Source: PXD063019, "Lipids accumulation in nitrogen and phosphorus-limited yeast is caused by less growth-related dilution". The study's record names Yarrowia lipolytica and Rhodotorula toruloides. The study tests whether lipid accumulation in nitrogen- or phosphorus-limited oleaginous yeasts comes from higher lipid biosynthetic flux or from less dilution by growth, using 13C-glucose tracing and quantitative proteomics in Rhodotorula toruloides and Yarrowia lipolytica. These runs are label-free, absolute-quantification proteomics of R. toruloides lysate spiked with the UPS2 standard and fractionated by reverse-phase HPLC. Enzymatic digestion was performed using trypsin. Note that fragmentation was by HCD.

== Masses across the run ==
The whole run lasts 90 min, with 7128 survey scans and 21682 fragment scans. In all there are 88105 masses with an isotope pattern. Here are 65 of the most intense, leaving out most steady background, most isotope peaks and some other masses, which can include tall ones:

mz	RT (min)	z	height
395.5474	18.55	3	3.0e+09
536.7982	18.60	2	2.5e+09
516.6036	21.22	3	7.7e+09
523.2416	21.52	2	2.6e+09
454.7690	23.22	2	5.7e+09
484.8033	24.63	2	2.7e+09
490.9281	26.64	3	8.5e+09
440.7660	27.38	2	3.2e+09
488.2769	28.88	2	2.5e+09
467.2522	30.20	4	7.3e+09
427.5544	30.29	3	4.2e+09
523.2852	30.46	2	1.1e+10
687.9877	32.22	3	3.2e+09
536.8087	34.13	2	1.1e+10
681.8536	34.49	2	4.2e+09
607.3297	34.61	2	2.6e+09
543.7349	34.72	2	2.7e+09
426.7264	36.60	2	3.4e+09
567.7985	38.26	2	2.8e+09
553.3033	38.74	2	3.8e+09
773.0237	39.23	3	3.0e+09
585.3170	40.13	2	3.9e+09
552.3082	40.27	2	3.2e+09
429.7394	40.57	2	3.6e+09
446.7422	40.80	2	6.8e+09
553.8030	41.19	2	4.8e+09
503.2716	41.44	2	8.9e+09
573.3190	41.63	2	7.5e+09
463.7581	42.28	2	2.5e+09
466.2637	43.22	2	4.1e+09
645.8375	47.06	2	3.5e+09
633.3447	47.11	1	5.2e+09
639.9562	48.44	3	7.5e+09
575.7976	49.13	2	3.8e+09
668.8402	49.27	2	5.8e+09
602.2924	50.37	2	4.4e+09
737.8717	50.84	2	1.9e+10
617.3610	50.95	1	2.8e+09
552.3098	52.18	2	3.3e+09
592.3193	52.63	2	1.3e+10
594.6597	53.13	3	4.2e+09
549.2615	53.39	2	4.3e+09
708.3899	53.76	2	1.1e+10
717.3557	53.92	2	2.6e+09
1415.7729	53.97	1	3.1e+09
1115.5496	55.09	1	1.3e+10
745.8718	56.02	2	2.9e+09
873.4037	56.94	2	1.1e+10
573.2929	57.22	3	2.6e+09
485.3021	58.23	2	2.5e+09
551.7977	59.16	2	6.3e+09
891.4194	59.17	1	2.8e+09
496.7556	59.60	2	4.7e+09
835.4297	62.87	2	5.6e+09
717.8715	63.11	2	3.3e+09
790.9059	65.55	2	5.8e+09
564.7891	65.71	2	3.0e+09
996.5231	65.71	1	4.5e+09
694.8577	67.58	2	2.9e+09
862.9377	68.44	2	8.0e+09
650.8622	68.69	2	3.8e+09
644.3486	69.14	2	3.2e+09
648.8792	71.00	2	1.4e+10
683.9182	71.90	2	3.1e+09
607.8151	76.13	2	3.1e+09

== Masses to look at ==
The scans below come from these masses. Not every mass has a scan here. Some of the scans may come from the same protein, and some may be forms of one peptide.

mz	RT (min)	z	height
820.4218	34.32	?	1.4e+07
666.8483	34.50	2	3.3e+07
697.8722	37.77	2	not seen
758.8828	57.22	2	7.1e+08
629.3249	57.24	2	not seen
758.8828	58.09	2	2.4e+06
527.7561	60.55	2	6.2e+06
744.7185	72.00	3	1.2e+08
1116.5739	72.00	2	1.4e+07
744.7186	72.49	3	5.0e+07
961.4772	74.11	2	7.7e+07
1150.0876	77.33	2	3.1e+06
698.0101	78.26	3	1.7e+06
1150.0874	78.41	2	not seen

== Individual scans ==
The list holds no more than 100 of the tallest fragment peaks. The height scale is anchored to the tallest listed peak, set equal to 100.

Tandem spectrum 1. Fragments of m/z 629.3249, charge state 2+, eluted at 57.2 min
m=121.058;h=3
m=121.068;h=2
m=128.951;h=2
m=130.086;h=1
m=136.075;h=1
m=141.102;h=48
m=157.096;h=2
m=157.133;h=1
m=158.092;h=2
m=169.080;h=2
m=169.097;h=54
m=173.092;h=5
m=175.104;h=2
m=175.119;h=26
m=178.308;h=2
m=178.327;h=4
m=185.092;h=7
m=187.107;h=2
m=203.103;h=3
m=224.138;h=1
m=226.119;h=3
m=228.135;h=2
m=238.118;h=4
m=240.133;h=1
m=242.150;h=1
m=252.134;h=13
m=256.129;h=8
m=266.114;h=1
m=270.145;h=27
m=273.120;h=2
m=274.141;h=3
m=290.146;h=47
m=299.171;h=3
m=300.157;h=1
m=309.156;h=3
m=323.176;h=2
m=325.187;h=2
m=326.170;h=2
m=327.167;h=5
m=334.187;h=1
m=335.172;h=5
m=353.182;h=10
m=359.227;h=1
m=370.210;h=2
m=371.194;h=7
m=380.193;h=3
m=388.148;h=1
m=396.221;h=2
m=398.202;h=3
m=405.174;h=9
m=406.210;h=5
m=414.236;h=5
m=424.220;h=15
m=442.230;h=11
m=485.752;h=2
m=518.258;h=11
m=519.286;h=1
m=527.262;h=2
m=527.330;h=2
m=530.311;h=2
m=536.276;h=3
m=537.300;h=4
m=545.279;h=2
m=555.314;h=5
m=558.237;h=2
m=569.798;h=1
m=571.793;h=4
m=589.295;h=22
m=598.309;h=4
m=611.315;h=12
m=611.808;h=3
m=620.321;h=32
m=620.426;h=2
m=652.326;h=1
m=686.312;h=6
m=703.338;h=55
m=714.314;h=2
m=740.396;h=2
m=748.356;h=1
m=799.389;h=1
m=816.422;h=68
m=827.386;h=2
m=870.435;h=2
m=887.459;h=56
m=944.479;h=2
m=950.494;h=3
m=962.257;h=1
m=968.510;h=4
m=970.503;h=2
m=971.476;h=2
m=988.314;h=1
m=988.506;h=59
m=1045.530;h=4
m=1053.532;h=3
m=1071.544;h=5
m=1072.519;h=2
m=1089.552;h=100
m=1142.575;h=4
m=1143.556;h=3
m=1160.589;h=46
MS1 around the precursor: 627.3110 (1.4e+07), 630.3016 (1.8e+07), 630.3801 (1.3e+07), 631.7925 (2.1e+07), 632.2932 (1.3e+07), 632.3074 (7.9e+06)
Fragment ions: 175.119 is y1 +R | 290.146 is y2 +D | 405.174 is y3 +D | 518.258 is y4 +L | 589.295 is y5 +A | 703.338 is y6 +N | 816.422 is y7 +L | 887.459 is y8 +A | 988.506 is y9 +T | 1089.552 is y10 +T | 545.279 is y10++ | 1160.589 is y11 +A | 169.097 is b2 +PA | 270.145 is b3 +T | 371.194 is b4 +T | 442.230 is b5 +A | 555.314 is b6 +L | 740.396 is b8 +NA | 968.510 is b10 +LD | 158.092 is y1-NH3 | 273.120 is y2-NH3 | 388.148 is y3-NH3 | 686.312 is y6-NH3 | 799.389 is y7-NH3 | 870.435 is y8-NH3 | 970.503 is y9-H2O | 971.476 is y9-NH3 | 485.752 is y9-H2O++ | 1071.544 is y10-H2O | 1072.519 is y10-NH3 | 536.276 is y10-H2O++ | 1142.575 is y11-H2O | 1143.556 is y11-NH3 | 571.793 is y11-H2O++ | 252.134 is b3-H2O | 353.182 is b4-H2O | 424.220 is b5-H2O | 537.300 is b6-H2O | 652.326 is b7-NH3 | 950.494 is b10-H2O | 141.102 is a2 | 242.150 is a3 | 414.236 is a5 | 620.321 is p-H2O++ | 173.092 is int. AT | 185.092 is int. TT-H2O | 203.103 is int. TT | 228.135 is int. LN | 256.129 is int. ATT-H2O | 274.141 is int. ATT | 299.171 is int. ALN | 300.157 is int. ALD | 370.210 is int. ALNA
Best match: PATTALNALDDR
Certainty: 99%
Protein: 3-deoxy-7-phosphoheptulonate synthase (AAT19DRAFT_12155, A0A2T0AFG1)

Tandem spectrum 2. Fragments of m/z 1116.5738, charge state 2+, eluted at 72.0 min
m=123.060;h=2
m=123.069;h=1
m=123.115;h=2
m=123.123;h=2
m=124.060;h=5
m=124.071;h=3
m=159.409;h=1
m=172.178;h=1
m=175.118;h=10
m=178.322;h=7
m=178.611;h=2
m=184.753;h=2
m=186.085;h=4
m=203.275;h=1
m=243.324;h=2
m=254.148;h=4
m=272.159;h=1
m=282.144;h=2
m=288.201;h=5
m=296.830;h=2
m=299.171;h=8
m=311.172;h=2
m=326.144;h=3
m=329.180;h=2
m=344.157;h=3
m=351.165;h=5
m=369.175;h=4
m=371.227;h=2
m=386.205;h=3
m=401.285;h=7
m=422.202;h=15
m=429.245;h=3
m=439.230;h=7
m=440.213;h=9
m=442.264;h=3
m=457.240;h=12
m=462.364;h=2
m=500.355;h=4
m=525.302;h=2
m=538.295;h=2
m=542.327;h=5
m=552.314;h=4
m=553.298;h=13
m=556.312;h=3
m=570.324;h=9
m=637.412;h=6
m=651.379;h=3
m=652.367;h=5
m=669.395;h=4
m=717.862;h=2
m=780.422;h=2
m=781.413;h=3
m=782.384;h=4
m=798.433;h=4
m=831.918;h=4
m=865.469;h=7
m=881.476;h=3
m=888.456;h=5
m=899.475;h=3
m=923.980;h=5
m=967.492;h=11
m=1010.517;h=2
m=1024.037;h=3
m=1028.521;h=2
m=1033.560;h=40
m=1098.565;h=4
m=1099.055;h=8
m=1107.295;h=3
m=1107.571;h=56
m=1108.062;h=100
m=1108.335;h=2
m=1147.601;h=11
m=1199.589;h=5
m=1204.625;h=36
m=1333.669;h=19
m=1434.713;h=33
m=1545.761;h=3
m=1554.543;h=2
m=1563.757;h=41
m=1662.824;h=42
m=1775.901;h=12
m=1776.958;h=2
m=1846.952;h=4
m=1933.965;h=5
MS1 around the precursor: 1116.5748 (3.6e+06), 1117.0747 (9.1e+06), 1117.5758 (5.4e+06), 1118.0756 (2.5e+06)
Fragment ions: 175.118 is y1 +R | 288.201 is y2 +L | 401.285 is y3 +I | 500.355 is y4 +V | 637.412 is y5 +H | 865.469 is y6 +C[Nethylmaleimide] | 1033.560 is y8 +PA | 1147.601 is y9 +N | 1204.625 is y10 +G | 1333.669 is y11 +E | 1434.713 is y12 +T | 717.862 is y12++ | 1563.757 is y13 +E | 782.384 is y13++ | 1662.824 is y14 +V | 831.918 is y14++ | 1775.901 is y15 +I | 888.456 is y15++ | 1846.952 is y16 +A | 923.980 is y16++ | 1933.965 is y17 +S | 967.492 is y17++ | 1024.037 is y18++ +I | 186.085 is b2 +QG | 299.171 is b3 +I | 386.205 is b4 +S | 457.240 is b5 +A | 570.324 is b6 +I | 669.395 is b7 +V | 798.433 is b8 +E | 899.475 is b9 +T | 1028.521 is b10 +E | 1199.589 is b12 +GN | 1545.761 is y13-H2O | 282.144 is b3-NH3 | 369.175 is b4-NH3 | 439.230 is b5-H2O | 440.213 is b5-NH3 | 552.314 is b6-H2O | 553.298 is b6-NH3 | 651.379 is b7-H2O | 652.367 is b7-NH3 | 780.422 is b8-H2O | 781.413 is b8-NH3 | 881.476 is b9-H2O | 1010.517 is b10-H2O | 429.245 is a5 | 542.327 is a6 | 1107.571 is p-H2O++ | 1108.062 is p-NH3++ | 254.148 is int. ISA-H2O | 272.159 is int. ISA | 329.180 is int. GISA | 371.227 is int. SAIV
Best match: QGISAIVETEGNPAC[Nethylmaleimide]HVILR
Certainty: 99%
Protein: 3-deoxy-7-phosphoheptulonate synthase (AAT19DRAFT_12155, A0A2T0AFG1)

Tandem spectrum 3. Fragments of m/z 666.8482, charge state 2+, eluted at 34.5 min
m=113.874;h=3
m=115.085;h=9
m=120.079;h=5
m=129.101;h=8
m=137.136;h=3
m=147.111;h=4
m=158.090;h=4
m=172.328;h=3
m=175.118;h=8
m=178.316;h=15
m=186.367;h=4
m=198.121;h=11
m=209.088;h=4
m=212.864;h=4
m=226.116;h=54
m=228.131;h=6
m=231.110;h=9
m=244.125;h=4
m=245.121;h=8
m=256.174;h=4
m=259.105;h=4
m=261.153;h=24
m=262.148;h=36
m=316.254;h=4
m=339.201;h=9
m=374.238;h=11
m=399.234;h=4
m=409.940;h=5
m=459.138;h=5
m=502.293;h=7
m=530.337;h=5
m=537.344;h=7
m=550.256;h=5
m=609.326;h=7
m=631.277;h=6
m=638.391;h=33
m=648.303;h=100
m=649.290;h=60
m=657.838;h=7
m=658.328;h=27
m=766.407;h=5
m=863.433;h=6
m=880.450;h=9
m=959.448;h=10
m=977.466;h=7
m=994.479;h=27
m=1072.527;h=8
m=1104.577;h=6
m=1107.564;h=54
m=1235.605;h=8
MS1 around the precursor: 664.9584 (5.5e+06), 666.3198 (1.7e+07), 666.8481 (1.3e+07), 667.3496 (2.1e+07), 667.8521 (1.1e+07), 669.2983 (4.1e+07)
Fragment ions: 147.111 is y1 +K | 261.153 is y2 +N | 374.238 is y3 +I | 502.293 is y4 +Q | 766.407 is y6 +TY | 880.450 is y7 +N | 994.479 is y8 +N | 1107.564 is y9 +L | 1235.605 is y10 +Q | 226.116 is b2 +PQ | 339.201 is b3 +L | 959.448 is b8 | 1072.527 is b9 +I | 129.101 is y1-H2O | 244.125 is y2-NH3 | 863.433 is y7-NH3 | 977.466 is y8-NH3 | 209.088 is b2-NH3 | 550.256 is b5-NH3 | 198.121 is a2 | 657.838 is p-H2O++ | 658.328 is p-NH3++ | 228.131 is int. LN
Best match: PQLNNTYQINK
Certainty: 99%
Protein: 3-deoxy-7-phosphoheptulonate synthase (AAT19DRAFT_12155, A0A2T0AFG1)

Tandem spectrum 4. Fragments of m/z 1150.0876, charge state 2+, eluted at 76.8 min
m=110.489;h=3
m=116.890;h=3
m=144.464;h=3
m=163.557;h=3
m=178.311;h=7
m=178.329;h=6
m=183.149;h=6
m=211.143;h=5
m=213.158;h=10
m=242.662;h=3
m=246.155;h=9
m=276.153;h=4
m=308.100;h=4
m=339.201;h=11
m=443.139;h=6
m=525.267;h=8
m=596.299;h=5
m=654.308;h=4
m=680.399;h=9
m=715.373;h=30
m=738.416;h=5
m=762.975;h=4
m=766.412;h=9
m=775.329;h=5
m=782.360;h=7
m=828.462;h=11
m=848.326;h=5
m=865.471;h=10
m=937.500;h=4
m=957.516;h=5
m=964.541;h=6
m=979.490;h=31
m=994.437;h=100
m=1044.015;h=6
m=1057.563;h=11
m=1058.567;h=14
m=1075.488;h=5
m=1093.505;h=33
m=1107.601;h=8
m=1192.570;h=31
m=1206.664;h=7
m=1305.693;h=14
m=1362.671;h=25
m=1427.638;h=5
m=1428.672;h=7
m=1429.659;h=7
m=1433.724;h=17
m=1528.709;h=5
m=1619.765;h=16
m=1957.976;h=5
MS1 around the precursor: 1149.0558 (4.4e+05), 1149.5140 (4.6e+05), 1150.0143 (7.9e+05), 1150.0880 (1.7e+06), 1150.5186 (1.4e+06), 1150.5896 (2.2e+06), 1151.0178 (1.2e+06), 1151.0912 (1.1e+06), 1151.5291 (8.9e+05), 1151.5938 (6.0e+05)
Fragment ions: 276.153 is y2 +EK | 782.360 is y6 | 994.437 is y8 +PD | 1093.505 is y9 +V | 1192.570 is y10 +V | 1362.671 is y12 +GI | 1433.724 is y13 +A | 1619.765 is y15 +GE | 1957.976 is y18 +PIQ | 979.490 is y18++ | 1044.015 is y19++ +E | 213.158 is b2 +LV | 680.399 is b6 | 937.500 is b9 +GEA | 1107.601 is b11 +GI | 1206.664 is b12 +V | 1075.488 is y9-H2O | 183.149 is int. PI-CO | 211.143 is int. PI | 339.201 is int. PIQ | 443.139 is int. PDDD | 525.267 is int. PIQGE | 596.299 is int. PIQGEA
Best match: LVEPIQGEAGIVVPDDDYLEK
Certainty: 99%
Protein: ornithine aminotransferase (FGENESH: predicted gene_6.511, A0A0K3CFI5)

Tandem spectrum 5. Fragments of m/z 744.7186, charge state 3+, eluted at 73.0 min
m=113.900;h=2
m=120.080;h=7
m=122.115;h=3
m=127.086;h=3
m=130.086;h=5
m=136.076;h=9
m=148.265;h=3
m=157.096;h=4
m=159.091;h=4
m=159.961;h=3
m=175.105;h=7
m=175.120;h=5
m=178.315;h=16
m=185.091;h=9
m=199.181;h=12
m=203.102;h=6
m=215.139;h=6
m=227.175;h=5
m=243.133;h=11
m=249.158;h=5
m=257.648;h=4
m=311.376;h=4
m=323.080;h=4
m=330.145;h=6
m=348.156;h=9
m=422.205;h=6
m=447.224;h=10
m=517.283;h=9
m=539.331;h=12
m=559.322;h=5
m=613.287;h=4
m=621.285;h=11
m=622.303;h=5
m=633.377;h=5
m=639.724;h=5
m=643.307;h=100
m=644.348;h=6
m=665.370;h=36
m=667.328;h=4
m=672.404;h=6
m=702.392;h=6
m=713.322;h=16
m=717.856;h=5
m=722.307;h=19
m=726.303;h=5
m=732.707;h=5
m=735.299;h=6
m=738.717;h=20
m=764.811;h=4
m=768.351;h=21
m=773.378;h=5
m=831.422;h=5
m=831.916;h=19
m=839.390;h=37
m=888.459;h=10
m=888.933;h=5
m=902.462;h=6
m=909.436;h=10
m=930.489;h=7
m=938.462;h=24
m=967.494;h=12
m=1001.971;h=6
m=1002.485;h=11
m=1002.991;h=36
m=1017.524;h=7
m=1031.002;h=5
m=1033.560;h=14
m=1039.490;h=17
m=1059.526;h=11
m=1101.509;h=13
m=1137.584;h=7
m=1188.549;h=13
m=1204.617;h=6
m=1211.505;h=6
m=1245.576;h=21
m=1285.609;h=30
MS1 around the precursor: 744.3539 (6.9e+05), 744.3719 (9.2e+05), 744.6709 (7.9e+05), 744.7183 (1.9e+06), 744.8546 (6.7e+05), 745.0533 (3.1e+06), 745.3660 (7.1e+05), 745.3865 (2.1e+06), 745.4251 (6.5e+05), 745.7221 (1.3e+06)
Same neutral mass as scan 2, in a different charge state. Shared peaks include that scan's y1, y8, y10, y12++, y14++, y15++ and y17++.
Fragment ions: 175.120 is y1 +R | 1033.560 is y8 | 517.283 is y8++ | 1204.617 is y10 +GN | 667.328 is y11++ +E | 717.856 is y12++ +T | 831.916 is y14++ +VE | 888.459 is y15++ +I | 967.494 is y17++ +SA | 773.378 is y13-H2O++ | 738.717 is p-H2O+++
Best match: QGISAIVETEGNPAC[Nethylmaleimide]HVILR
Certainty: 90%
Protein: 3-deoxy-7-phosphoheptulonate synthase (AAT19DRAFT_12155, A0A2T0AFG1)

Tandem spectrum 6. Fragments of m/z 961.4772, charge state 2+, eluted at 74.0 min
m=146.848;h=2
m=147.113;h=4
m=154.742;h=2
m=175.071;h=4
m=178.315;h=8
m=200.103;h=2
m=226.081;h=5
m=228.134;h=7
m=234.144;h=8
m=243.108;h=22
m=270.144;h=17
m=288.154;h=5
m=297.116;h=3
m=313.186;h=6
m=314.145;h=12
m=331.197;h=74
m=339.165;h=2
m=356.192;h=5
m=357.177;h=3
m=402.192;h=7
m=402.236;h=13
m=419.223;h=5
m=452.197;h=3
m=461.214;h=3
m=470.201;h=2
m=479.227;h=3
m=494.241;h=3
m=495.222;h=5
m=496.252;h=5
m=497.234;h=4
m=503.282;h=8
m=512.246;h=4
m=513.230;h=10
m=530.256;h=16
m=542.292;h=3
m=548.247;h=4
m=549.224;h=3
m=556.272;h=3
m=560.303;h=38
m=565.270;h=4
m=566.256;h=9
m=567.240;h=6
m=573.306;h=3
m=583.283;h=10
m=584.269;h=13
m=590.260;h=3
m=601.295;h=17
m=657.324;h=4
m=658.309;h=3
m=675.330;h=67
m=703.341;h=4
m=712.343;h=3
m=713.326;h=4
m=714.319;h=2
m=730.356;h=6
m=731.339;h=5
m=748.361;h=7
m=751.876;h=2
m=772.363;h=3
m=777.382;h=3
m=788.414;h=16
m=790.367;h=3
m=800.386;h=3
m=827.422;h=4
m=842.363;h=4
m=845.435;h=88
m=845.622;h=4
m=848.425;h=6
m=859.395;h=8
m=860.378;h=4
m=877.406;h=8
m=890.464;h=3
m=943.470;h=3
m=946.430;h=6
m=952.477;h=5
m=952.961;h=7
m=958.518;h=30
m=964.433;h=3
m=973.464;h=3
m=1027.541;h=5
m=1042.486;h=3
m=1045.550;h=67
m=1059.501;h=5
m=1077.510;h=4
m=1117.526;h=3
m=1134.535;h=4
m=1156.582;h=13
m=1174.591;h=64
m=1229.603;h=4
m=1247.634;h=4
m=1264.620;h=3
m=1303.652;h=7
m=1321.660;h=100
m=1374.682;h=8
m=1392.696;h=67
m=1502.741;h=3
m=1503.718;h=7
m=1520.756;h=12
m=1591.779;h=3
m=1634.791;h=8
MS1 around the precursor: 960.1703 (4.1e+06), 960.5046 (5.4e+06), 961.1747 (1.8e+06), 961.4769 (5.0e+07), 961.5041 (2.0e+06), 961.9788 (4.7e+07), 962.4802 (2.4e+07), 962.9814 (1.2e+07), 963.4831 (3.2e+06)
Fragment ions: 147.113 is y1 +K | 234.144 is y2 +S | 331.197 is y3 +P | 402.236 is y4 +A | 503.282 is y5 +T | 560.303 is y6 +G | 675.330 is y7 +N[Deamidated] | 788.414 is y8 +L | 845.435 is y9 +G | 958.518 is y10 +L | 1045.550 is y11 +S | 1174.591 is y12 +E | 1321.660 is y13 +F | 1392.696 is y14 +A | 1520.756 is y15 +Q | 1634.791 is y16 +N | 175.071 is b2 +SS | 288.154 is b3 +I | 530.256 is b5 +NQ | 601.295 is b6 +A | 748.361 is b7 +F | 877.406 is b8 +E | 964.433 is b9 +S | 1077.510 is b10 +L | 1134.535 is b11 +G | 1247.634 is b12 +L | 313.186 is y3-H2O | 542.292 is y6-H2O | 657.324 is y7-H2O | 658.309 is y7-NH3 | 827.422 is y9-H2O | 1027.541 is y11-H2O | 1156.582 is y12-H2O | 1303.652 is y13-H2O | 1374.682 is y14-H2O | 751.876 is y15-H2O++ | 270.144 is b3-H2O | 512.246 is b5-H2O | 513.230 is b5-NH3 | 583.283 is b6-H2O | 584.269 is b6-NH3 | 730.356 is b7-H2O | 731.339 is b7-NH3 | 859.395 is b8-H2O | 860.378 is b8-NH3 | 946.430 is b9-H2O | 1059.501 is b10-H2O | 1229.603 is b12-H2O | 952.477 is p-H2O++ | 952.961 is p-NH3++ | 200.103 is int. QA | 228.134 is int. IN | 243.108 is int. NQ | 314.145 is int. NQA | 356.192 is int. INQ | 357.177 is int. TAPS | 461.214 is int. NQAF
Best match: SSINQAFESLGLN[Deamidated]GTAPSK
Certainty: 99%
Protein: ornithine aminotransferase (FGENESH: predicted gene_6.511, A0A0K3CFI5)

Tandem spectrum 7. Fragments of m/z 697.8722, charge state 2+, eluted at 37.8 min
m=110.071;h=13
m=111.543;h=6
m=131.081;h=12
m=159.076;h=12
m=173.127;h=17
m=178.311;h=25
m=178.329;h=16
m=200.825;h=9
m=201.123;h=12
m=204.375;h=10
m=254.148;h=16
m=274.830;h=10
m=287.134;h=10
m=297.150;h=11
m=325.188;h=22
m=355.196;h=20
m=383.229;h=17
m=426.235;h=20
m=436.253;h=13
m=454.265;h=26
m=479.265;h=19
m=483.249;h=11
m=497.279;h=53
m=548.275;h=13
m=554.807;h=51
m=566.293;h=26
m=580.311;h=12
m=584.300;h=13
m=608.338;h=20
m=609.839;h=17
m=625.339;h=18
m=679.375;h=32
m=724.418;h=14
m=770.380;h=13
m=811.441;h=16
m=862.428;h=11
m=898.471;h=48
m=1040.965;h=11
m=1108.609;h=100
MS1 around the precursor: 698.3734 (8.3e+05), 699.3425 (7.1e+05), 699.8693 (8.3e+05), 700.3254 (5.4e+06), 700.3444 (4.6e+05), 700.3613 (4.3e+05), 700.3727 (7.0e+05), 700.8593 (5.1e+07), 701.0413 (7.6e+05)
Fragment ions: 625.339 is y5 | 724.418 is y6 +V | 811.441 is y7 +S | 1108.609 is y10 +PLS | 554.807 is y10++ | 159.076 is b2 +SA | 287.134 is b3 +Q | 497.279 is b5 +PL | 584.300 is b6 +S | 898.471 is b9 +SVQ | 609.839 is y11-H2O++ | 479.265 is b5-H2O | 566.293 is b6-H2O | 131.081 is a2 | 173.127 is int. LS-CO | 201.123 is int. LS | 325.188 is int. VQP | 426.235 is int. QPLS
Best match: SAQPLSSVQPPQR
Certainty: 99%
Protein: Uncharacterized protein (FGENESH: predicted gene_2.545, A0A0K3CAF0)

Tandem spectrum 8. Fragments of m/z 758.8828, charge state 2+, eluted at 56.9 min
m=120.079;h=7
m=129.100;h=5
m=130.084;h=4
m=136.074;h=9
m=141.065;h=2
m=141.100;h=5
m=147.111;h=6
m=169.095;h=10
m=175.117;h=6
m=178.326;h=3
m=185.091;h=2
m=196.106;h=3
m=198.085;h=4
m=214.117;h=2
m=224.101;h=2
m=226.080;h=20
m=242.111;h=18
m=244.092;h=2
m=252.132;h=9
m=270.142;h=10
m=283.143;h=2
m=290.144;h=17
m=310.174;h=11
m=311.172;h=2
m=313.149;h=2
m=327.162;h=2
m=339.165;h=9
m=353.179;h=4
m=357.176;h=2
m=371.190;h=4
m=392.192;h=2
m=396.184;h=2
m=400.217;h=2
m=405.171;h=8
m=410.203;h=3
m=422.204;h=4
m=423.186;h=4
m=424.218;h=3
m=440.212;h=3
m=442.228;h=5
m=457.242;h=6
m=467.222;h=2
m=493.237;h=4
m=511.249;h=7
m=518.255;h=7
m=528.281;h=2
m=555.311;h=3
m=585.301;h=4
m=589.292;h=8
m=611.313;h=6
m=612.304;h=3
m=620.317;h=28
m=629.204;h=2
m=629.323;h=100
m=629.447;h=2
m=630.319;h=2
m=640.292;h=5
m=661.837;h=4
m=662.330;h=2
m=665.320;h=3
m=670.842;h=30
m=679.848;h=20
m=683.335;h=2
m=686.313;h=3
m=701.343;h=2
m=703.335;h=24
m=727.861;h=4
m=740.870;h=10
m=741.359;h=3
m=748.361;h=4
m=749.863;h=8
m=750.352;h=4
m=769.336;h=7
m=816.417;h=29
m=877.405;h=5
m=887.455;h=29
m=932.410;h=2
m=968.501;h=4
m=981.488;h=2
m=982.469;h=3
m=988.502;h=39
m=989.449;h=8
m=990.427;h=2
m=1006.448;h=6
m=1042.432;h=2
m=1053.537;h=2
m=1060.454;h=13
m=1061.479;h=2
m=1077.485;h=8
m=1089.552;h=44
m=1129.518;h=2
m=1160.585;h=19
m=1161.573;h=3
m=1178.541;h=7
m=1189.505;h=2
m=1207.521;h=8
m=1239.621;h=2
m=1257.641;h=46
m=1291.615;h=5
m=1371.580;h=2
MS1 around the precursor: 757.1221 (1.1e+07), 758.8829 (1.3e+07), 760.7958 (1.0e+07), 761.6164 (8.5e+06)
Compared with scan 1, this peptide measures about 259.12 Da heavier. The peaks in common include that scan's y4, y5, y6, y7, y8, y9, y10 and y11. Moved by the same mass: that scan's b5 to 701.343 (b8 here).
Fragment ions: 175.117 is y1 +R | 290.144 is y2 +D | 405.171 is y3 +D | 518.255 is y4 +L | 589.292 is y5 +A | 703.335 is y6 +N | 816.417 is y7 +L | 887.455 is y8 +A | 988.502 is y9 +T | 1089.552 is y10 +T | 1160.585 is y11 +A | 1257.641 is y12 +P | 629.323 is y12++ | 679.848 is y13++ +T | 357.176 is b4 | 701.343 is b8 | 686.313 is y6-NH3 | 1239.621 is y12-H2O | 620.317 is y12-H2O++ | 670.842 is y13-H2O++ | 141.065 is b2-H2O | 242.111 is b3-H2O | 339.165 is b4-H2O | 410.203 is b5-H2O | 511.249 is b6-H2O | 683.335 is b8-H2O | 981.488 is b11-H2O | 141.100 is int. PA-CO | 169.095 is int. PA | 252.132 is int. TPA-H2O | 270.142 is int. TPA | 371.190 is int. TTPA | 400.217 is int. TALN | 442.228 is int. PATTA | 555.311 is int. PATTAL
Best match: GTTPATTALNALDDR
Certainty: 99%
Protein: 3-deoxy-7-phosphoheptulonate synthase (AAT19DRAFT_12155, A0A2T0AFG1)

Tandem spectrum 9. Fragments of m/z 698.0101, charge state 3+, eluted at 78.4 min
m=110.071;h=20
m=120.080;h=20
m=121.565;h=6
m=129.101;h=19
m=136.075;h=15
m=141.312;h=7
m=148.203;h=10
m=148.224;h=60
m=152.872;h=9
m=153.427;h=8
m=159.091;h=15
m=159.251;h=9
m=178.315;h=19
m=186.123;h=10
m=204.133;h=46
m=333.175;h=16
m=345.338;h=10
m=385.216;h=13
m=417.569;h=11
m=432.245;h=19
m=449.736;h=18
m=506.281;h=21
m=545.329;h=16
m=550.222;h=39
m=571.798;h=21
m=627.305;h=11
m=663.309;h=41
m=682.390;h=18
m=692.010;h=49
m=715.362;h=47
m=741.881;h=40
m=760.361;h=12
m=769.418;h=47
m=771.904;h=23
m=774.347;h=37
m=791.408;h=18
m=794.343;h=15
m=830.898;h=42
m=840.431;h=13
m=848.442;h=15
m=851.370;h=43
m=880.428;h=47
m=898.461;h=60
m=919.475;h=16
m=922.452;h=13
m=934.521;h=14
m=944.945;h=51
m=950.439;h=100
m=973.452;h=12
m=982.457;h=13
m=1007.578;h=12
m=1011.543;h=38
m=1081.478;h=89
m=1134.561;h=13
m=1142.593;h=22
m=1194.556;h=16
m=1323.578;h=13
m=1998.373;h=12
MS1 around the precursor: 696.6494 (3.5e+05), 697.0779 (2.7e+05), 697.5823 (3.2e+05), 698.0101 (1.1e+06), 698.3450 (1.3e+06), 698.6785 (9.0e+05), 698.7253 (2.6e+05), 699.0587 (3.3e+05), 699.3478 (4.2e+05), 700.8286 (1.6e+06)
Fragment ions: no assignments
Best match: unknown

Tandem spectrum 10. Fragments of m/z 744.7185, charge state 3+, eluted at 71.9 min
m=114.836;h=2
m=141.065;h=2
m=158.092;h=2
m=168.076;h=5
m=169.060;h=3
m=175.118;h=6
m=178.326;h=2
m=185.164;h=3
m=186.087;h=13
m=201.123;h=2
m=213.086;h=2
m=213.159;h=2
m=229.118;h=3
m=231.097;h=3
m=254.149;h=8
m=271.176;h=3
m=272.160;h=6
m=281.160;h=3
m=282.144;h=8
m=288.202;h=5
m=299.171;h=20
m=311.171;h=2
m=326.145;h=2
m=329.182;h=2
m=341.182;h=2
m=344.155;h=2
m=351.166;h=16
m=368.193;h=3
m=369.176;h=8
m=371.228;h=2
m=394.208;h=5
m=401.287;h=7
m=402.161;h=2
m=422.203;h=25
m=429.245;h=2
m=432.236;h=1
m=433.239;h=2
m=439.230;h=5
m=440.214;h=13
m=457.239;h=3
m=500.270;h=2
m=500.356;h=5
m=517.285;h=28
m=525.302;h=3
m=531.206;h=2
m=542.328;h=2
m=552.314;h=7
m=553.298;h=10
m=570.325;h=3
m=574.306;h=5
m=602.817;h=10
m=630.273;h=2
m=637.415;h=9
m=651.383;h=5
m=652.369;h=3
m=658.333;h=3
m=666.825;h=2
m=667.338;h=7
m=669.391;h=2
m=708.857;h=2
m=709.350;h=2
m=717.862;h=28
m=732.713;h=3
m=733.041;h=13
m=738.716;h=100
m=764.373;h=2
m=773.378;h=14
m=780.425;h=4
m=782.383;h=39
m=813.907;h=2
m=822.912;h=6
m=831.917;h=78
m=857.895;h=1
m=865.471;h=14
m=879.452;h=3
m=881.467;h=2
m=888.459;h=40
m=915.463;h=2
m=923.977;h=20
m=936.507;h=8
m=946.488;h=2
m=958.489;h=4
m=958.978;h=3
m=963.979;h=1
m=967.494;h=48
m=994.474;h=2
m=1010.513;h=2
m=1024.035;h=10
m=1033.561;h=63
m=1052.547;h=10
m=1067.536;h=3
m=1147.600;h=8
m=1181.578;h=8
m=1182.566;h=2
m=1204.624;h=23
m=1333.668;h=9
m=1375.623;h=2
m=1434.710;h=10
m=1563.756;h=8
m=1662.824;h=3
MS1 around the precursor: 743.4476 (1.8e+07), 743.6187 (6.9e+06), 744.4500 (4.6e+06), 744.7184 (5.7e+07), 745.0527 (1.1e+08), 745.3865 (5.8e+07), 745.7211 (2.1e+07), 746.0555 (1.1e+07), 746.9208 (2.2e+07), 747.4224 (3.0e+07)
Same precursor as scan 5. The peaks in common include scan 5's y8, y8++, y10, y11++, y12++, y14++, y15++ and y17++.
Fragment ions: 175.118 is y1 +R | 288.202 is y2 +L | 401.287 is y3 +I | 500.356 is y4 +V | 637.415 is y5 +H | 865.471 is y6 +C[Nethylmaleimide] | 433.239 is y6++ | 936.507 is y7 +A | 1033.561 is y8 +P | 517.285 is y8++ | 1147.600 is y9 +N | 574.306 is y9++ | 1204.624 is y10 +G | 602.817 is y10++ | 1333.668 is y11 +E | 667.338 is y11++ | 1434.710 is y12 +T | 717.862 is y12++ | 1563.756 is y13 +E | 782.383 is y13++ | 1662.824 is y14 +V | 831.917 is y14++ | 888.459 is y15++ +I | 923.977 is y16++ +A | 967.494 is y17++ +S | 1024.035 is y18++ +I | 1052.547 is y19++ +G | 186.087 is b2 +QG | 299.171 is b3 +I | 457.239 is b5 +SA | 570.325 is b6 +I | 669.391 is b7 +V | 658.333 is y11-H2O++ | 708.857 is y12-H2O++ | 709.350 is y12-NH3++ | 773.378 is y13-H2O++ | 822.912 is y14-H2O++ | 879.452 is y15-H2O++ | 915.463 is y16-NH3++ | 958.489 is y17-H2O++ | 958.978 is y17-NH3++ | 168.076 is b2-H2O | 169.060 is b2-NH3 | 281.160 is b3-H2O | 282.144 is b3-NH3 | 368.193 is b4-H2O | 369.176 is b4-NH3 | 439.230 is b5-H2O | 440.214 is b5-NH3 | 552.314 is b6-H2O | 553.298 is b6-NH3 | 651.383 is b7-H2O | 652.369 is b7-NH3 | 780.425 is b8-H2O | 881.467 is b9-H2O | 1010.513 is b10-H2O | 1067.536 is b11-H2O | 1181.578 is b12-H2O | 1182.566 is b12-NH3 | 857.895 is b16-H2O++ | 963.979 is b18-H2O++ | 158.092 is a2 | 271.176 is a3 | 429.245 is a5 | 542.328 is a6 | 738.716 is p-H2O+++ | 185.164 is int. IV-CO | 201.123 is int. IS | 213.086 is int. ET-H2O | 213.159 is int. IV | 229.118 is int. VE | 231.097 is int. ET | 254.149 is int. ISA-H2O | 272.160 is int. ISA | 329.182 is int. GISA | 371.228 is int. SAIV | 402.161 is int. TEGN
Best match: QGISAIVETEGNPAC[Nethylmaleimide]HVILR
Certainty: 99%
Protein: 3-deoxy-7-phosphoheptulonate synthase (AAT19DRAFT_12155, A0A2T0AFG1)

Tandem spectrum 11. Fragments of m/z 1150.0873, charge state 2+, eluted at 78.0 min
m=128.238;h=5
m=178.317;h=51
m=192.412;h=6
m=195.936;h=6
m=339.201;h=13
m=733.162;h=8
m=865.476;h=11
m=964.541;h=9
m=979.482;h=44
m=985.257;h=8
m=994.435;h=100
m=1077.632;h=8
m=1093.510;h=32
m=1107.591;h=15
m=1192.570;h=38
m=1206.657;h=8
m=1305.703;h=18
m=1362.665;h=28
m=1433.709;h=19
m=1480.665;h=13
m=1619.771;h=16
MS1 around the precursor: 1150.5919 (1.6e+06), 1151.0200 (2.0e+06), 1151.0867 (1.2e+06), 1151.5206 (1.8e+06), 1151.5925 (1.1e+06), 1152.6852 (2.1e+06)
The same precursor as scan 4. The peaks in common include that scan's b12, y8, y9, y10, y12, y13, y15 and y18++.
Fragment ions: 994.435 is y8 | 1093.510 is y9 +V | 1192.570 is y10 +V | 1362.665 is y12 +GI | 1433.709 is y13 +A | 1619.771 is y15 +GE | 979.482 is y18++ +PIQ | 1107.591 is b11 | 1206.657 is b12 +V | 339.201 is int. PIQ
Best match: LVEPIQGEAGIVVPDDDYLEK
Certainty: 90%
Protein: ornithine aminotransferase (FGENESH: predicted gene_6.511, A0A0K3CFI5)

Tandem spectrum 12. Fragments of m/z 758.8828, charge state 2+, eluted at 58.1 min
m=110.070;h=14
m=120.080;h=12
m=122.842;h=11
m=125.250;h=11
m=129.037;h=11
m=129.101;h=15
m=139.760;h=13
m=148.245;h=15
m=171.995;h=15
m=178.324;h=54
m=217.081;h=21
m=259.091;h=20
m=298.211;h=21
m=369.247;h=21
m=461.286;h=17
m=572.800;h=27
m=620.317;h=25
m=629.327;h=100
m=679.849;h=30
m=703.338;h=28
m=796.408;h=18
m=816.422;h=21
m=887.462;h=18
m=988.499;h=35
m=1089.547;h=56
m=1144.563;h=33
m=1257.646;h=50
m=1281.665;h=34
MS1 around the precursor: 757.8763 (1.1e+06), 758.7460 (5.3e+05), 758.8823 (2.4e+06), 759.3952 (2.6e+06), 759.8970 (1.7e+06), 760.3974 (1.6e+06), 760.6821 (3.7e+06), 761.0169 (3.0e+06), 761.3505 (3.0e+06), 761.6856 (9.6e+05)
The same precursor as scan 8. Shared peaks include scan 8's y6, y7, y8, y9, y10, y12, y12++ and y13++.
Fragment ions: 703.338 is y6 | 816.422 is y7 +L | 887.462 is y8 +A | 988.499 is y9 +T | 1089.547 is y10 +T | 1257.646 is y12 +PA | 629.327 is y12++ | 679.849 is y13++ +T | 620.317 is y12-H2O++
Best match: GTTPATTALNALDDR
Certainty: 99%
Protein: 3-deoxy-7-phosphoheptulonate synthase (AAT19DRAFT_12155, A0A2T0AFG1)

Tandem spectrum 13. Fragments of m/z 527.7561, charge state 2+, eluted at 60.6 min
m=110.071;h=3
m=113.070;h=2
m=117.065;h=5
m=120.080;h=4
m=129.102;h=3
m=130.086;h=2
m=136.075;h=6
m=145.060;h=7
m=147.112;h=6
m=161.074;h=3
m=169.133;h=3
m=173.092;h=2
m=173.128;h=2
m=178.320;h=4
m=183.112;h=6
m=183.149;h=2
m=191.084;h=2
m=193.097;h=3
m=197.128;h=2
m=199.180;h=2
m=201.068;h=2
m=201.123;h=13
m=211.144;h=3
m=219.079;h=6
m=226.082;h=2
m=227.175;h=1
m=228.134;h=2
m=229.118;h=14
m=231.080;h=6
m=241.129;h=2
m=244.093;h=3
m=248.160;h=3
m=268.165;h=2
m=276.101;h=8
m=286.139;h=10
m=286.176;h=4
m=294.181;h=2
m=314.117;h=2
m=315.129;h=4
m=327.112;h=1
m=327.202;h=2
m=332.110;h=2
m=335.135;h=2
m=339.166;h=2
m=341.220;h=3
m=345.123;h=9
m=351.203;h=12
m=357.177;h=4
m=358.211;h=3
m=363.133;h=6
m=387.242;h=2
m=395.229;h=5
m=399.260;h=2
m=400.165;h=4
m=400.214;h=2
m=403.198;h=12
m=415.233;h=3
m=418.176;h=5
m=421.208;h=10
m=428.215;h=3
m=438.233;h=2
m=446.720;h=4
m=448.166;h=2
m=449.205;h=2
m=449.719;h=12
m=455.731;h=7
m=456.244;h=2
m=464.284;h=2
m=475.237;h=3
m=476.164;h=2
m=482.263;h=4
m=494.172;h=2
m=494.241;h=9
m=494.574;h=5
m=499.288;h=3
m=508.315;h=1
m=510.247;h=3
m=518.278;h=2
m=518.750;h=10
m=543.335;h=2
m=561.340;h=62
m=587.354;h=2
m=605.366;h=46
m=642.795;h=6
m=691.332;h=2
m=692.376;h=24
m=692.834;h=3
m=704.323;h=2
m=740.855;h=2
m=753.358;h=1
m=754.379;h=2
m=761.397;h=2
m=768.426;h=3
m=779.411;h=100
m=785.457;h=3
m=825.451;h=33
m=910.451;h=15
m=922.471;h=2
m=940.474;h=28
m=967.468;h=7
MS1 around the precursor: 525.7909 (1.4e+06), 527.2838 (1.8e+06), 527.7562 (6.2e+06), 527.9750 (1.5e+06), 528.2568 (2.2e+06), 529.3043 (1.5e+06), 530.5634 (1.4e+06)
Fragment ions: 147.112 is y1 +K | 294.181 is y2 +F | 351.203 is y3 +G | 464.284 is y4 +I | 561.340 is y5 +P | 692.376 is y6 +M | 779.411 is y7 +S | 910.451 is y8 +M | 455.731 is y8++ | 967.468 is y9 +G | 145.060 is b2 +SG | 276.101 is b3 +M | 363.133 is b4 +S | 494.172 is b5 +M | 129.102 is y1-H2O | 130.086 is y1-NH3 | 761.397 is y7-H2O | 446.720 is y8-H2O++ | 475.237 is y9-H2O++ | 345.123 is b4-H2O | 476.164 is b5-H2O | 117.065 is a2 | 335.135 is a4 | 518.750 is p-H2O++ | 183.149 is int. PI-CO | 191.084 is int. MS-CO | 201.068 is int. MS-H2O | 211.144 is int. PI | 219.079 is int. MS | 268.165 is int. PIG | 415.233 is int. PIGF | 120.080 is imm(F)
Best match: SGMSMPIGFK
Certainty: 99%
Protein: 3-deoxy-7-phosphoheptulonate synthase (AAT19DRAFT_12155, A0A2T0AFG1)

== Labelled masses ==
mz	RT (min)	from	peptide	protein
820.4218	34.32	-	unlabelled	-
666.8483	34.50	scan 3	PQLNNTYQINK	3-deoxy-7-phosphoheptulonate synthase (A0A2T0AFG1)
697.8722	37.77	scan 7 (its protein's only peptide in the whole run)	SAQPLSSVQPPQR	Uncharacterized protein (A0A0K3CAF0) (rests on one peptide)
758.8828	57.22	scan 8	GTTPATTALNALDDR	3-deoxy-7-phosphoheptulonate synthase (A0A2T0AFG1)
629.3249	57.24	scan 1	PATTALNALDDR	3-deoxy-7-phosphoheptulonate synthase (A0A2T0AFG1)
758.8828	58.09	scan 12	GTTPATTALNALDDR	3-deoxy-7-phosphoheptulonate synthase (A0A2T0AFG1)
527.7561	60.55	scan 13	SGMSMPIGFK	3-deoxy-7-phosphoheptulonate synthase (A0A2T0AFG1)
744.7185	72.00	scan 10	QGISAIVETEGNPAC[Nethylmaleimide]HVILR	3-deoxy-7-phosphoheptulonate synthase (A0A2T0AFG1)
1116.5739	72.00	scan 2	QGISAIVETEGNPAC[Nethylmaleimide]HVILR	3-deoxy-7-phosphoheptulonate synthase (A0A2T0AFG1)
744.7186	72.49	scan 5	QGISAIVETEGNPAC[Nethylmaleimide]HVILR	3-deoxy-7-phosphoheptulonate synthase (A0A2T0AFG1)
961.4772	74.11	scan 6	SSINQAFESLGLN[Deamidated]GTAPSK	ornithine aminotransferase (A0A0K3CFI5)
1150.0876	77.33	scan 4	LVEPIQGEAGIVVPDDDYLEK	ornithine aminotransferase (A0A0K3CFI5)
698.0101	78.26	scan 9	unlabelled	-
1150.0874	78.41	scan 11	LVEPIQGEAGIVVPDDDYLEK	ornithine aminotransferase (A0A0K3CFI5)

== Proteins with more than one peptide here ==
- Scans 1, 2, 3, 5, 8, 10, 12 and 13: 5 peptides of 3-deoxy-7-phosphoheptulonate synthase (AAT19DRAFT_12155, A0A2T0AFG1). These scans cover residues 7-21, 124-134, 190-199 and 228-247 of its 409 residues.
- Scans 4, 6 and 11: 2 peptides of ornithine aminotransferase (FGENESH: predicted gene_6.511, A0A0K3CFI5). These scans cover residues 10-28 and 242-262 of its 485 residues.